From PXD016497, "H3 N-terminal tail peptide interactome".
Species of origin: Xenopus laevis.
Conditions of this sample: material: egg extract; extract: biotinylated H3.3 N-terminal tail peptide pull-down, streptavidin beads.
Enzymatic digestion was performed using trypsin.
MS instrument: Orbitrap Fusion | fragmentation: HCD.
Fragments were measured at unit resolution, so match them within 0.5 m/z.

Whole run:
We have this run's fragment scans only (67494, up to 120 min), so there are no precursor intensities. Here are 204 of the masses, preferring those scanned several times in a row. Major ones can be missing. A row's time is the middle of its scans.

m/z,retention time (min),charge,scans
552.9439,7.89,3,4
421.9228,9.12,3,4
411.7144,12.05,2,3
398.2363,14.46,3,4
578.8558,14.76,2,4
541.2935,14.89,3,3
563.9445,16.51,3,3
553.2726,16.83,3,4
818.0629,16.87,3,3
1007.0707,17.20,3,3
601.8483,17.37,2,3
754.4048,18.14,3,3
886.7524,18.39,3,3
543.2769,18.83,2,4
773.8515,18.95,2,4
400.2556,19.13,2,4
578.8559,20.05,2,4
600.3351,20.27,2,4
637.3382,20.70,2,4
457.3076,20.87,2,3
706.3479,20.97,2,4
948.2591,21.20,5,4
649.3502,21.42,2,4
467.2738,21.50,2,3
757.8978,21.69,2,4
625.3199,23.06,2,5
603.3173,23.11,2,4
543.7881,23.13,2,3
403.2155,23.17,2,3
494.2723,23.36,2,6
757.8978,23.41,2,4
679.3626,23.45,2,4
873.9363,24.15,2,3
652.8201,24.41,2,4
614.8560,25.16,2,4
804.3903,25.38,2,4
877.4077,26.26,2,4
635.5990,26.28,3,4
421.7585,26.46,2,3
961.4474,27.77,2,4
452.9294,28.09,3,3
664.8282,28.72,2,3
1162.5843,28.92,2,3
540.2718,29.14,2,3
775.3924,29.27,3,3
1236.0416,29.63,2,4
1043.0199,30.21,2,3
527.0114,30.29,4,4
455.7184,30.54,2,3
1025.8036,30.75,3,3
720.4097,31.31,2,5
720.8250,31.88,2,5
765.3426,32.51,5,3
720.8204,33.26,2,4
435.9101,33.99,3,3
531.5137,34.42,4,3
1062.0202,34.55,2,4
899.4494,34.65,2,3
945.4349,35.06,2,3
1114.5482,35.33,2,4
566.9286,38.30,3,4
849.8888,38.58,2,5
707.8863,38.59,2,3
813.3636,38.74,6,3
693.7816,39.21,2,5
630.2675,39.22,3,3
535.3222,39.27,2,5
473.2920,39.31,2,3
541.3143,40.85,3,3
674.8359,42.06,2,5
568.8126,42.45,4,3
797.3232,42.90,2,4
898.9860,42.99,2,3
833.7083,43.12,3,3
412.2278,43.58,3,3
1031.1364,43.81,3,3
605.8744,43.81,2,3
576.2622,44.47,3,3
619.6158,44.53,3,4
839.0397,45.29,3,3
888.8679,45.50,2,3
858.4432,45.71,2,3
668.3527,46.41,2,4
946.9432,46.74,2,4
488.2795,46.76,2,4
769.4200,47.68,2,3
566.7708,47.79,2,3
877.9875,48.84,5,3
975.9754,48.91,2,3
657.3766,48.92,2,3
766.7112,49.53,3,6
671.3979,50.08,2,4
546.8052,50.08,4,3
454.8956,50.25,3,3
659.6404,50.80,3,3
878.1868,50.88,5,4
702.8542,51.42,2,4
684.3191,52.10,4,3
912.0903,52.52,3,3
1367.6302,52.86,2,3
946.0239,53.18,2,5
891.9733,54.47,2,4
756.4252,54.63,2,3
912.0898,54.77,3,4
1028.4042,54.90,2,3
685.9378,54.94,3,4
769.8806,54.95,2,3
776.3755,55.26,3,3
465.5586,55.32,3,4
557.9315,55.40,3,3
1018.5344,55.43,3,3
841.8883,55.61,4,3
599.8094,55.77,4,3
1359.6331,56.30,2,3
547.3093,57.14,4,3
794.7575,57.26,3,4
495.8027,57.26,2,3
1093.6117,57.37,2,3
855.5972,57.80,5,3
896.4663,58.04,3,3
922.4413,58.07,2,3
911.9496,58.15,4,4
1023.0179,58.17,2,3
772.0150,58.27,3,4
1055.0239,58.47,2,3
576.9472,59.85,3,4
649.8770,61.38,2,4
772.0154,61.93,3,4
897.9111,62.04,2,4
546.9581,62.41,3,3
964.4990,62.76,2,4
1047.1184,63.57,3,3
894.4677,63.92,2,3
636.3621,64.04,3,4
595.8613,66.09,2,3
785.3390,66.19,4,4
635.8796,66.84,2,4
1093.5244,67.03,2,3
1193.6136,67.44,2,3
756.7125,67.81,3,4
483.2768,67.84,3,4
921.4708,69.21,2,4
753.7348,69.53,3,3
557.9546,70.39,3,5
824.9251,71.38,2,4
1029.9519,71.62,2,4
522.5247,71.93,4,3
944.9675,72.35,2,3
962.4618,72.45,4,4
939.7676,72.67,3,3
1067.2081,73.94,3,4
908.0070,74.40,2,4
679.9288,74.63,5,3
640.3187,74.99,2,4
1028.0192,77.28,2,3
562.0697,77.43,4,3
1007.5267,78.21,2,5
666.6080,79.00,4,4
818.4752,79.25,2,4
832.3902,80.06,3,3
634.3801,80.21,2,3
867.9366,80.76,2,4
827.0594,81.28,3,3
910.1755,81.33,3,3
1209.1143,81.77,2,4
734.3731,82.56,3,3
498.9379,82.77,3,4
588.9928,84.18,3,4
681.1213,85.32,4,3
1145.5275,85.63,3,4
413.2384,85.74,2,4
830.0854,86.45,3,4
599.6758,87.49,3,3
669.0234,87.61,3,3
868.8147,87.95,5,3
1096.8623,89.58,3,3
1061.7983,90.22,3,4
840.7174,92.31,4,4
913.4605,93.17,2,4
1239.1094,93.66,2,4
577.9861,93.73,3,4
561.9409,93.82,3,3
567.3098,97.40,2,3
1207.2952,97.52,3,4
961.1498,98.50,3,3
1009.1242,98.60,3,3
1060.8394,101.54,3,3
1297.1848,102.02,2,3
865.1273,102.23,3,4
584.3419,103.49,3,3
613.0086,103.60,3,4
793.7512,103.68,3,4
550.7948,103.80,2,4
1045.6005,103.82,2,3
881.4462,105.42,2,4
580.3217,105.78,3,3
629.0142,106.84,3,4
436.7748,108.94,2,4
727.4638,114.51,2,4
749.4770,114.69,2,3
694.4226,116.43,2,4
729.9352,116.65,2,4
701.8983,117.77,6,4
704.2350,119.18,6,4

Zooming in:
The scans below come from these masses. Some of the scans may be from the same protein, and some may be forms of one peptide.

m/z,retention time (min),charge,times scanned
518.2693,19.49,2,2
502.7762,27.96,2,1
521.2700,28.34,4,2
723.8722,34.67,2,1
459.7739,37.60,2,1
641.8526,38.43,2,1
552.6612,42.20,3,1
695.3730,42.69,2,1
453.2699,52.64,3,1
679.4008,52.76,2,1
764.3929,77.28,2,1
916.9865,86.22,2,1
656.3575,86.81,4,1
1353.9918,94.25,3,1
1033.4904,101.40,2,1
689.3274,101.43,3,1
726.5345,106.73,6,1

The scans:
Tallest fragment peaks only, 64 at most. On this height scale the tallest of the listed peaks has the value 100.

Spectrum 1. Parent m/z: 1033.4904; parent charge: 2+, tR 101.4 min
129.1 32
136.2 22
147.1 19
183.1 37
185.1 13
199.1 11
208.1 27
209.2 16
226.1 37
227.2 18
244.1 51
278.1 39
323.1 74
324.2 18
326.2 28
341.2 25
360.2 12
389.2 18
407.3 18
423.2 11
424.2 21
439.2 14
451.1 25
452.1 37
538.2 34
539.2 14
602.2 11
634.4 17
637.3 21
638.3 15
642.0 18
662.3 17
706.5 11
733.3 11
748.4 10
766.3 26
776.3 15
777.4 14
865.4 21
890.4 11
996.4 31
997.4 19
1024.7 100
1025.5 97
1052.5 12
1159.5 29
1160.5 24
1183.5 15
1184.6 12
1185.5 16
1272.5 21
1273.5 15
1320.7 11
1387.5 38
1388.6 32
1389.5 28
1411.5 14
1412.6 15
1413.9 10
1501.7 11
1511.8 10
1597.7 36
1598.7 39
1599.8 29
Matched peaks:
147.1 y1 +K
278.1 y2 +M
407.3 y3 +E
538.2 y4 +M
637.3 y5 +V
766.3 y6 +E
865.4 y7 +V
996.4 y8 +M
1159.5 y9 +Y
1272.5 y10 +L
1387.5 y11 +D
1597.7 y13 +PI
226.1 b2 +QP
129.1 y1-H2O
748.4 y6-H2O
208.1 b2-H2O
323.1 b3-NH3
451.1 b4-H2O
452.1 b4-NH3
662.3 b6-NH3
776.3 b7-H2O
890.4 b8-NH3
1052.5 b9-H2O
1183.5 b10-H2O
1411.5 b12-H2O
1412.6 b12-NH3
1511.8 b13-NH3
1024.7 parent-H2O^2+
136.2 imm(Y)
539.2 y4 isotope
997.4 y8 isotope
1160.5 y9 isotope
1184.6 b10-H2O isotope
1273.5 y10 isotope
1388.6 y11 isotope
1598.7 y13 isotope
Shortlist: {"QPNEPIDLYMVEVMEMK": "secure"}

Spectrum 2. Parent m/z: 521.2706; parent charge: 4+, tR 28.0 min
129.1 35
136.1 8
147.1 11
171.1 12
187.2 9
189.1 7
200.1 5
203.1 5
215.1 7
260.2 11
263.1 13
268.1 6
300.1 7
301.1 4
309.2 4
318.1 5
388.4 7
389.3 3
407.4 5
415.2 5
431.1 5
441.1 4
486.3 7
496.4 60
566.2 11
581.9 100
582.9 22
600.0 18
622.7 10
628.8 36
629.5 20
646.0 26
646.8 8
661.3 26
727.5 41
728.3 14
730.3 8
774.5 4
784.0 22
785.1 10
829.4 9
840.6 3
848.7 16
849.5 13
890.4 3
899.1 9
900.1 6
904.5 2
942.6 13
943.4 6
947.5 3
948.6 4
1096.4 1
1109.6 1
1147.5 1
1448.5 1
Matched peaks: no ion series assigned
Shortlist: unknown

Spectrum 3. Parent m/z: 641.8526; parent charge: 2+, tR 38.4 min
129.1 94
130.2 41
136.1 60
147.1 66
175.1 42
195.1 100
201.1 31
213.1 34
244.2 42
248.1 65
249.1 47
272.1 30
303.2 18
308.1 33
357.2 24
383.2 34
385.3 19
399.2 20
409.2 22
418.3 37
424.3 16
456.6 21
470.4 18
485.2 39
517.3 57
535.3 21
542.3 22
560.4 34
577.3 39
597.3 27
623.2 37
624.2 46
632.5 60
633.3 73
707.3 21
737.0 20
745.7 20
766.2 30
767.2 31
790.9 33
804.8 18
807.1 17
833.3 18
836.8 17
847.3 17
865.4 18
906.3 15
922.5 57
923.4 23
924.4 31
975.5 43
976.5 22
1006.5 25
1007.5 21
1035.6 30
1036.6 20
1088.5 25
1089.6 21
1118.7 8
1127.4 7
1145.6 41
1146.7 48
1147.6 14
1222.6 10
Matched peaks:
147.1 y1 +K
248.1 y2 +T
418.3 y4 +GI
517.3 y5 +V
975.5 y9
1088.5 y10 +L
1145.6 y11 +G
195.1 b2 +HG
308.1 b3 +L
409.2 b4 +T
766.2 b7 +EID
865.4 b8 +V
922.5 b9 +G
1035.6 b10 +I
129.1 y1-H2O
1127.4 y11-H2O
1118.7 b11-H2O
923.4 b9 isotope
976.5 y9 isotope
1036.6 b10 isotope
1089.6 y10 isotope
Shortlist: {"HGLTEIDVGITK": "secure"}

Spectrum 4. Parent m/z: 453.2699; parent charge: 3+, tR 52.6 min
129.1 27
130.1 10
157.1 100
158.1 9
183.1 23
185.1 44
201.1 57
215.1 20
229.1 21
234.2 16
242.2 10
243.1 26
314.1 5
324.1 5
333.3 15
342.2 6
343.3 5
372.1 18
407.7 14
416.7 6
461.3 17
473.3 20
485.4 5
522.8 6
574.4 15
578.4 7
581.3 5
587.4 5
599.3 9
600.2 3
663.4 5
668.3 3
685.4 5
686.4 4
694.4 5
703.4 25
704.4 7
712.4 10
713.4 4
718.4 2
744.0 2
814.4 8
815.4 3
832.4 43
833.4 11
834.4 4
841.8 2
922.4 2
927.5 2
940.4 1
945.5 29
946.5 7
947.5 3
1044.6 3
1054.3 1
Matched peaks:
234.2 y2 +SK
333.3 y3 +V
461.3 y4 +K
574.4 y5 +I
703.4 y6 +E
832.4 y7 +E
416.7 y7^2+
945.5 y8 +L
473.3 y8^2+
1044.6 y9 +V
522.8 y9^2+
587.4 y10^2+ +E
185.1 b2 +AL
314.1 b3 +E
129.1 y1-H2O
685.4 y6-H2O
814.4 y7-H2O
407.7 y7-H2O^2+
927.5 y8-H2O
578.4 y10-H2O^2+
157.1 a2
704.4 y6 isotope
833.4 y7 isotope
946.5 y8 isotope
Shortlist: {"ALEVLEEIKVSK": "secure"}

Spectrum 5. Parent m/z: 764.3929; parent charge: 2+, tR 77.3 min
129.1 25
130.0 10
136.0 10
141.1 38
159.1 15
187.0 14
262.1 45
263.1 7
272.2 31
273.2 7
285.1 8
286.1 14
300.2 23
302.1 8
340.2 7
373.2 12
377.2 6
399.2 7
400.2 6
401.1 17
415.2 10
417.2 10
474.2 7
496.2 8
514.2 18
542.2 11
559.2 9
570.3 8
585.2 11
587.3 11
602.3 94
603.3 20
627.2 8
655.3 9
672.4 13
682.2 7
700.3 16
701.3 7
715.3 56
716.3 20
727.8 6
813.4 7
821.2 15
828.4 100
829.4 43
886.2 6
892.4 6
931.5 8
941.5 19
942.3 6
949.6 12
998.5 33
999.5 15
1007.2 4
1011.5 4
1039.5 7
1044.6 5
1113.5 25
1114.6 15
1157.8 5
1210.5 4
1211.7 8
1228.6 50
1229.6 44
Matched peaks:
262.1 y2 +SR
377.2 y3 +D
602.3 y5 +PQ
715.3 y6 +L
828.4 y7 +I
941.5 y8 +I
998.5 y9 +G
1113.5 y10 +D
1228.6 y11 +D
300.2 b2 +LW
415.2 b3 +D
587.3 b5 +DG
700.3 b6 +I
813.4 b7 +I
585.2 y5-NH3
1210.5 y11-H2O
682.2 b6-H2O
272.2 a2
559.2 a5
159.1 imm(W)
603.3 y5 isotope
701.3 b6 isotope
716.3 y6 isotope
829.4 y7 isotope
942.3 y8 isotope
999.5 y9 isotope
1114.6 y10 isotope
1229.6 y11 isotope
Shortlist: {"LWDDGIILPQDSR": "secure"}

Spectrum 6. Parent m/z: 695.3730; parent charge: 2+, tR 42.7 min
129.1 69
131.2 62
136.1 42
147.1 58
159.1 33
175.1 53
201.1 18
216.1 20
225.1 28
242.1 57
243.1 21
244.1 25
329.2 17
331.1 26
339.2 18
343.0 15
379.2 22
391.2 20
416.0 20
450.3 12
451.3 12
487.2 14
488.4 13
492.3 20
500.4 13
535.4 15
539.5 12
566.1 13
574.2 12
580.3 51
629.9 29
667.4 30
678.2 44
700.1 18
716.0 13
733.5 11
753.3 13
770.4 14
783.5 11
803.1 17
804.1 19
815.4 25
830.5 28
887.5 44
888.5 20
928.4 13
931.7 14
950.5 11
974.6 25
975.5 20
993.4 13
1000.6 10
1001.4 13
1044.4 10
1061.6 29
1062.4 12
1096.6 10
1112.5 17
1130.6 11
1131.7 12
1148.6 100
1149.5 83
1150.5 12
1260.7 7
Matched peaks:
147.1 y1 +K
379.2 y3 +TM
492.3 y4 +I
733.5 y6 +LQ
830.5 y7 +P
416.0 y7^2+
887.5 y8 +G
974.6 y9 +S
1061.6 y10 +S
1148.6 y11 +S
242.1 b2 +IQ
329.2 b3 +S
770.4 b8
129.1 y1-H2O
1130.6 y11-H2O
225.1 b2-NH3
753.3 b8-NH3
888.5 y8 isotope
1062.4 y10 isotope
1149.5 y11 isotope
Shortlist: {"IQSSSGPLQITMK": "secure"}

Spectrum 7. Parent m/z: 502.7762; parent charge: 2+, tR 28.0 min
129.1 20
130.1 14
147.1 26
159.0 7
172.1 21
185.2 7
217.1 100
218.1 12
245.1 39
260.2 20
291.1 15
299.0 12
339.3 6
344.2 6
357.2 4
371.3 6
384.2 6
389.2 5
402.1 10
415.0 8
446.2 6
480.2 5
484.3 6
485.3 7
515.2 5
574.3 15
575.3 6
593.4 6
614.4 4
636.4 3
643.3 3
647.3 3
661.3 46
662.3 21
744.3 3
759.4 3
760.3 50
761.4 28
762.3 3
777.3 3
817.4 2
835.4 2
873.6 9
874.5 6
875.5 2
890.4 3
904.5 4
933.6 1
Matched peaks:
147.1 y1 +K
260.2 y2 +I
389.2 y3 +E
446.2 y4 +G
574.3 y6 +GA
661.3 y7 +S
760.3 y8 +V
873.6 y9 +L
245.1 b2 +ML
344.2 b3 +V
129.1 y1-H2O
371.3 y3-H2O
643.3 y7-H2O
217.1 a2
575.3 y6 isotope
662.3 y7 isotope
761.4 y8 isotope
874.5 y9 isotope
Shortlist: {"MLVSGAGEIK": "secure"}

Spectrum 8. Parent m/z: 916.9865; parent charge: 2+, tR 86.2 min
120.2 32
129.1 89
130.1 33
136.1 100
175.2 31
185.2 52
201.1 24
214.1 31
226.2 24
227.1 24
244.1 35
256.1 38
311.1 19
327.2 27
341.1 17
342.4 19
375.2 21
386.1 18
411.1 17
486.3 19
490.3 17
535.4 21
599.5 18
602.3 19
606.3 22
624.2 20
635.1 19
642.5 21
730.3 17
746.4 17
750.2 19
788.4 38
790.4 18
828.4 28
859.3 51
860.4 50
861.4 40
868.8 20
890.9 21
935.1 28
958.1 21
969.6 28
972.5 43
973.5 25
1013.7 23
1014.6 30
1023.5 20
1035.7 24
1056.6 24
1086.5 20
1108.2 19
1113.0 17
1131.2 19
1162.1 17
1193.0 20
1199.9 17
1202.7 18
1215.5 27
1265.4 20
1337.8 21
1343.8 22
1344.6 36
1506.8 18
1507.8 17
Matched peaks:
375.2 y3 +DIK
602.3 y5 +NL
788.4 y7 +AD
859.3 y8 +A
972.5 y9 +L
1343.8 y12 +EEI
1506.8 y13 +Y
185.2 b2 +IA
256.1 b3 +A
327.2 b4 +A
490.3 b5 +Y
129.1 y1-H2O
730.3 b7-H2O
136.1 imm(Y)
973.5 y9 isotope
1507.8 y13 isotope
Shortlist: {"IAAAYEEILAADNLDIK": "secure"}

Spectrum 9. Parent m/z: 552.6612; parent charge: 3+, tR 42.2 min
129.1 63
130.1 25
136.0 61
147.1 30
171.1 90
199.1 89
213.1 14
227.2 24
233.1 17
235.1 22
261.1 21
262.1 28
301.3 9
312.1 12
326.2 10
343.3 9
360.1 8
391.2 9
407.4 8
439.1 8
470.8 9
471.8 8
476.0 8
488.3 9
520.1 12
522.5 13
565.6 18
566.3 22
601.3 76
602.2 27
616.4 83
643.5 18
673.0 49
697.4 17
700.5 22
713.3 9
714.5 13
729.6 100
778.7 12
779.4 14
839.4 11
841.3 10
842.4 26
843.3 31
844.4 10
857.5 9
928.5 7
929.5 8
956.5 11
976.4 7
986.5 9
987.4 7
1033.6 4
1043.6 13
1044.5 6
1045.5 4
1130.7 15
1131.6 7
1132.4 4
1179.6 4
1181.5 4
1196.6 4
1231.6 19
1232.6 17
Matched peaks:
262.1 y2 +SR
391.2 y3 +E
601.3 y5 +PL
301.3 y5^2+
700.5 y6 +V
929.5 y8 +TK
986.5 y9 +G
1043.6 y10 +G
522.5 y10^2+
1130.7 y11 +S
566.3 y11^2+
1231.6 y12 +T
616.4 y12^2+
673.0 y13^2+ +I
729.6 y14^2+ +L
779.4 y15^2+ +V
199.1 b2 +VV
312.1 b3 +L
213.1 b4^2+ +I
956.5 b10
407.4 b4-H2O
171.1 a2
602.2 y5 isotope
1044.5 y10 isotope
1131.6 y11 isotope
1232.6 y12 isotope
Shortlist: {"VVLITSGGTKVPLESR": "secure"}

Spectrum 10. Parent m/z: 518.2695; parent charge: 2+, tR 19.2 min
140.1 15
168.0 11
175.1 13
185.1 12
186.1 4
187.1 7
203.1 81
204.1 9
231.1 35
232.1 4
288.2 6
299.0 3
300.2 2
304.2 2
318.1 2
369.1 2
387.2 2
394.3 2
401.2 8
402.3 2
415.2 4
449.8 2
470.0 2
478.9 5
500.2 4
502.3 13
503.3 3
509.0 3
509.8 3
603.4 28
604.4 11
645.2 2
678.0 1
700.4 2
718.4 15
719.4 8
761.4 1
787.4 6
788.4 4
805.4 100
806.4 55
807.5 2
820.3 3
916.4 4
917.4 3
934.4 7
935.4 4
Matched peaks:
175.1 y1 +R
288.2 y2 +I
401.2 y3 +L
502.3 y4 +T
603.4 y5 +T
718.4 y6 +D
805.4 y7 +S
934.4 y8 +E
231.1 b2 +TE
318.1 b3 +S
787.4 y7-H2O
916.4 y8-H2O
415.2 b4-H2O
203.1 a2
402.3 y3 isotope
503.3 y4 isotope
604.4 y5 isotope
719.4 y6 isotope
806.4 y7 isotope
935.4 y8 isotope
Shortlist: {"TESDTTLIR": "secure"}

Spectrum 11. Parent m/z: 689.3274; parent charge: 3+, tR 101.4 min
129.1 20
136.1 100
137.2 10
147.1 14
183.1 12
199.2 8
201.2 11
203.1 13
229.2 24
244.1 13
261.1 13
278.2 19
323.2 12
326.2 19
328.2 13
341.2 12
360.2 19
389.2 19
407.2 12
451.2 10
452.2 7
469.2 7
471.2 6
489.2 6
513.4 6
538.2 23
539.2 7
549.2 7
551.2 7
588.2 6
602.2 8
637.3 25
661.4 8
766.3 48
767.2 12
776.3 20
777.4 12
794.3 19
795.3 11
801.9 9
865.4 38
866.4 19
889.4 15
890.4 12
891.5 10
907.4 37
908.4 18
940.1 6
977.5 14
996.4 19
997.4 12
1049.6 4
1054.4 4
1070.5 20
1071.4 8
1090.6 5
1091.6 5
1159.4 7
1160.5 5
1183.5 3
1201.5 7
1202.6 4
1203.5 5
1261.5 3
Same neutral mass as scan 1, in a different charge state and at about the same time. Recurring here: that scan's y2, y3, y4, y5, y6, y7, y8 and y9.
Matched peaks:
147.1 y1 +K
278.2 y2 +M
407.2 y3 +E
538.2 y4 +M
637.3 y5 +V
766.3 y6 +E
865.4 y7 +V
996.4 y8 +M
1159.4 y9 +Y
469.2 b4
794.3 b7 +PID
907.4 b8 +L
1070.5 b9 +Y
1201.5 b10 +M
129.1 y1-H2O
261.1 y2-NH3
389.2 y3-H2O
323.2 b3-NH3
451.2 b4-H2O
549.2 b5-NH3
661.4 b6-H2O
776.3 b7-H2O
889.4 b8-H2O
1183.5 b10-H2O
136.1 imm(Y)
539.2 y4 isotope
767.2 y6 isotope
795.3 b7 isotope
866.4 y7 isotope
908.4 b8 isotope
997.4 y8 isotope
1071.4 b9 isotope
1160.5 y9 isotope
1202.6 b10 isotope
Shortlist: {"QPNEPIDLYMVEVMEMK": "secure"}

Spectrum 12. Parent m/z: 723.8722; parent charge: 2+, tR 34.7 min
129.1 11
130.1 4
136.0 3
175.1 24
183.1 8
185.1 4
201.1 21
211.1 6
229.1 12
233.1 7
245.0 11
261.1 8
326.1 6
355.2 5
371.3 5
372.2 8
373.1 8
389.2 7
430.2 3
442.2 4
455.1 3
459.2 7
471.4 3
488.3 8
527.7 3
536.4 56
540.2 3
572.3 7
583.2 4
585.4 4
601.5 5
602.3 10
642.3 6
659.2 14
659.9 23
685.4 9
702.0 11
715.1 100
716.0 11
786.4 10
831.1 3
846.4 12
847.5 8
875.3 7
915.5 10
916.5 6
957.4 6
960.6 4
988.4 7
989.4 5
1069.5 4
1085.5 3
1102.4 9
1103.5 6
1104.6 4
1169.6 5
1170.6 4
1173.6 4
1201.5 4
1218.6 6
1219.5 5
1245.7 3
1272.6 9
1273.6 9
Matched peaks:
175.1 y1 +R
459.2 y4 +NVA
572.3 y5 +I
685.4 y6 +L
786.4 y7 +T
915.5 y8 +E
536.4 y9^2+ +R
659.2 y11^2+ +MD
261.1 b2 +EM
875.3 b7
988.4 b8 +I
1102.4 b9 +N
1201.5 b10 +V
1272.6 b11 +A
229.1 y2-NH3
442.2 y4-NH3
1169.6 y10-NH3
1085.5 b9-NH3
233.1 a2
1173.6 a10
715.1 parent-H2O^2+
916.5 y8 isotope
989.4 b8 isotope
1103.5 b9 isotope
1170.6 y10-NH3 isotope
1273.6 b11 isotope
Shortlist: {"EMDRETLINVAR": "secure"}

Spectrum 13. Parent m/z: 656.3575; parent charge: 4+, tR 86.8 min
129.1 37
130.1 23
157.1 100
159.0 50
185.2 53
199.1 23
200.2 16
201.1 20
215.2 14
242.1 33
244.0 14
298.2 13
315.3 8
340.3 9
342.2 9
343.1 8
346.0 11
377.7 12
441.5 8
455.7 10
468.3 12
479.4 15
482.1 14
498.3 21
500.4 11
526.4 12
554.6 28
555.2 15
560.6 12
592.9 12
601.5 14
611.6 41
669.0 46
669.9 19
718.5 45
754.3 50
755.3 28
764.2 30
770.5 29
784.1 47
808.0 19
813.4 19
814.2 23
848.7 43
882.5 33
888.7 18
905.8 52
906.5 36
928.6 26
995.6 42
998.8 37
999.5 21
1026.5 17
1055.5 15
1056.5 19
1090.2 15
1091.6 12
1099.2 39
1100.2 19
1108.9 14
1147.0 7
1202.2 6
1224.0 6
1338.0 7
Matched peaks:
754.3 y7
377.7 y7^2+
882.5 y8 +K
995.6 y9 +L
498.3 y9^2+
1108.9 y10 +I
611.6 y11^2+ +L
669.0 y12^2+ +D
718.5 y13^2+ +V
479.4 y13^3+
784.1 y14^2+ +M
848.7 y15^2+ +E
905.8 y16^2+ +N
998.8 y17^2+ +W
1055.5 y18^2+ +N
1099.2 y19^2+ +S
185.2 b2 +AI
298.2 b3 +L
813.4 b7
1056.5 b9 +NE
129.1 y1-H2O
1091.6 y10-NH3
1090.2 y19-H2O^2+
157.1 a2
159.0 imm(W)
755.3 y7 isotope
Shortlist: {"AILQSNWNEMVDLILKPRPGAEK": "secure"}

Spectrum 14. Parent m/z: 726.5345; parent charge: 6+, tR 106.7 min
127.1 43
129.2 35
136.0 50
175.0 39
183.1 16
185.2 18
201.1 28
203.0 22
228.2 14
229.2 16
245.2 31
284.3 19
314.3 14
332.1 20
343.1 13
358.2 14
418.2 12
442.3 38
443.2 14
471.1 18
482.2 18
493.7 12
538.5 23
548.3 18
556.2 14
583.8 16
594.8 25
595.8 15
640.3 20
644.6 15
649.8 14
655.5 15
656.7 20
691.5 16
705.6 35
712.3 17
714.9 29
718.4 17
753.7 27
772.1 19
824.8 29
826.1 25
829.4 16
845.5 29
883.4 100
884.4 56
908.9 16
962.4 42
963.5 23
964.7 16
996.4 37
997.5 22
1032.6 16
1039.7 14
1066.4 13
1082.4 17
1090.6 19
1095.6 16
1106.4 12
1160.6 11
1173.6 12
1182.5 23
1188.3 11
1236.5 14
Matched peaks:
655.5 y5
883.4 y7 +PM
442.3 y7^2+
996.4 y8 +L
1095.6 y9 +V
548.3 y9^2+
640.3 y11^2+ +AI
203.0 b2 +AM
332.1 b3 +E
1182.5 b21^2+
129.2 y1-H2O
175.0 a2
136.0 imm(Y)
884.4 y7 isotope
997.5 y8 isotope
Shortlist: {"AMEVDERPTEQYSDIGGLDKQIQELVEAIVLPMNHKEK via the M+1 peak": "favoured", "AMEVDERPTEQ[Deamidated]YSDIGGLDKQIQELVEAIVLPMNHKEK": "outside chance"}

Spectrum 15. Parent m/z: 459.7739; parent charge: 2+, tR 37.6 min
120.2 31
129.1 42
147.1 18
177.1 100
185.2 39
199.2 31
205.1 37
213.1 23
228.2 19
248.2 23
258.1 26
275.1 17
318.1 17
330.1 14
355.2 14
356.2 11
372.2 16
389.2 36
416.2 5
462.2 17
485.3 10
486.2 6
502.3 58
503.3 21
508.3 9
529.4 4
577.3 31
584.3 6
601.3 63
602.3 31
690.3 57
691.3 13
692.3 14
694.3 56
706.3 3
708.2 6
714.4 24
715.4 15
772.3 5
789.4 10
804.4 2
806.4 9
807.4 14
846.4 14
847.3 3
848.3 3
Matched peaks:
147.1 y1 +K
275.1 y2 +Q
389.2 y3 +N
502.3 y4 +L
601.3 y5 +V
714.4 y6 +I
205.1 b2 +GF
318.1 b3 +I
772.3 b7
129.1 y1-H2O
258.1 y2-NH3
372.2 y3-NH3
485.3 y4-NH3
584.3 y5-NH3
177.1 a2
120.2 imm(F)
503.3 y4 isotope
602.3 y5 isotope
Shortlist: {"GFIVLNQK": "uncertain", "GFIVINQK": "uncertain"}
These differ only by I and L, which have the same mass.

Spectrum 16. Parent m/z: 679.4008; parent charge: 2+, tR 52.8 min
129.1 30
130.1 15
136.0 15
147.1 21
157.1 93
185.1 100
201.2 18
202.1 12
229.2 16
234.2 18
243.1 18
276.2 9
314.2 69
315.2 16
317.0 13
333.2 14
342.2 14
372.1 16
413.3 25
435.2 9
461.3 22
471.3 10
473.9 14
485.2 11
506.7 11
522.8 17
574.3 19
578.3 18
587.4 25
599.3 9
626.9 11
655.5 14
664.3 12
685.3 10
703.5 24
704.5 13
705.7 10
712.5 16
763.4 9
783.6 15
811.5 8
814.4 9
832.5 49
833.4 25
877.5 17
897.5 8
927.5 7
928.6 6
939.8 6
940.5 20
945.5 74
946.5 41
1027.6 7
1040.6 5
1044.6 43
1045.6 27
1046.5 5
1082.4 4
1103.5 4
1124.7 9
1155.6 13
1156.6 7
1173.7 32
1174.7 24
Same neutral mass as scan 4, at another charge and at about the same time. The peaks in common include that scan's y4, y5, y6, y7, y8, y9, y9^2+ and y10^2+.
Matched peaks:
147.1 y1 +K
234.2 y2 +S
333.2 y3 +V
461.3 y4 +K
574.3 y5 +I
703.5 y6 +E
832.5 y7 +E
945.5 y8 +L
1044.6 y9 +V
522.8 y9^2+
1173.7 y10 +E
587.4 y10^2+
185.1 b2 +AL
314.2 b3 +E
413.3 b4 +V
897.5 b8
1124.7 b10 +KV
129.1 y1-H2O
927.5 y8-H2O
1027.6 y9-NH3
157.1 a2
704.5 y6 isotope
833.4 y7 isotope
946.5 y8 isotope
1045.6 y9 isotope
1174.7 y10 isotope
Shortlist: {"ALEVLEEIKVSK": "secure"}

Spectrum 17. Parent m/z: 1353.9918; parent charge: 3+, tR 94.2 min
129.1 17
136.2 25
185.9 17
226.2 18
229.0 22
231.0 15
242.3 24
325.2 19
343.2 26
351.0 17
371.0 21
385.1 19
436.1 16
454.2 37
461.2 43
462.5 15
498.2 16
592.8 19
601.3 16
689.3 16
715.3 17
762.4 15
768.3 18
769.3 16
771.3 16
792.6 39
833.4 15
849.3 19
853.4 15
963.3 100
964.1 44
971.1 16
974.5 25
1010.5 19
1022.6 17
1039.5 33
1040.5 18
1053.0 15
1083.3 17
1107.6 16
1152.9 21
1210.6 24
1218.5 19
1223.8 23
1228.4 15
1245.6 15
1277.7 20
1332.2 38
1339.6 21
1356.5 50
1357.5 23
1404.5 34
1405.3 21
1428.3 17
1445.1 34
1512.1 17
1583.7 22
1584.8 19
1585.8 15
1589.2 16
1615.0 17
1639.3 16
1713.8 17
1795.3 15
Matched peaks:
461.2 y4
853.4 y7 +DNY
1039.5 y8 +W
1583.7 y14
792.6 y14^2+
849.3 y15^2+ +I
963.3 y17^2+ +PM
1277.7 y23^2+
242.3 b2 +LQ
343.2 b3 +T
129.1 y1-H2O
325.2 b3-H2O
454.2 b4-H2O
833.4 b7-H2O
1218.5 b11-H2O
1445.1 b28-H2O^2+
1022.6 y8-NH3 or y28^3+
136.2 imm(Y)
1040.5 y8 isotope
1584.8 y14 isotope
Shortlist: {"LQTEYSESGQLIGVDLNTGEPMISSEAGIWDNYSVKK via the M+1 peak": "probable"}

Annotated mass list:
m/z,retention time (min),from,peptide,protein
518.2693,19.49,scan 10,TESDTTLIR,cct6a.L
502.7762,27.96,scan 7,MLVSGAGEIK,a variant or close relative of cct6a.L
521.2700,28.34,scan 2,unassigned,-
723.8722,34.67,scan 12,EMDRETLINVAR,cct6a.L
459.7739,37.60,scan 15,GFIVLNQK (I or L uncertain),cct6a.L
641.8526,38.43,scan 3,HGLTEIDVGITK,pus7.L
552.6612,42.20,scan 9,VVLITSGGTKVPLESR,Phosphopantothenate--cysteine ligase (A0A974CGH5)
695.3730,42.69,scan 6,IQSSSGPLQITMK,Phosphopantothenate--cysteine ligase (A0A974CGH5)
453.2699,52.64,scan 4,ALEVLEEIKVSK,cct6a.L
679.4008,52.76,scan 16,ALEVLEEIKVSK,cct6a.L
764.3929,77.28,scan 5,LWDDGIILPQDSR,methylcrotonoyl-CoA carboxylase (A0A8J1MYD4)
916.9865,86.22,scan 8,IAAAYEEILAADNLDIK,pus7.L
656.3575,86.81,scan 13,AILQSNWNEMVDLILKPRPGAEK,pus7.L
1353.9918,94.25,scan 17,LQTEYSESGQLIGVDLNTGEPMISSEAGIWDNYSVKK via the M+1 peak,a variant or close relative of cct6a.L
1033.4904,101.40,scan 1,QPNEPIDLYMVEVMEMK,cct6a.L
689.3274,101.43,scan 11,QPNEPIDLYMVEVMEMK,cct6a.L
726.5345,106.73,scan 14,AMEVDERPTEQYSDIGGLDKQIQELVEAIVLPMNHKEK via the M+1 peak (uncertain),"psmc3-a (or a close relative), if the peptide is right"

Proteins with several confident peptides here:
- Scans 1, 4, 7, 10, 11, 12, 15, 16 and 17: 7 peptides of T-complex protein 1 subunit zeta (cct6a.L, A0A1L8HG76) or of its close relatives.
- Scans 3, 8 and 13: 3 peptides of Pseudouridylate synthase 7 homolog (pus7.L, A0A8J1MHK1). These scans cover residues 145-156, 437-459 and 587-603 of its 705 residues.
- Scans 6 and 9: 2 peptides of Phosphopantothenate--cysteine ligase (XELAEV_18035701mg, A0A974CGH5). These scans cover residues 98-113 and 257-269 of its 380 residues.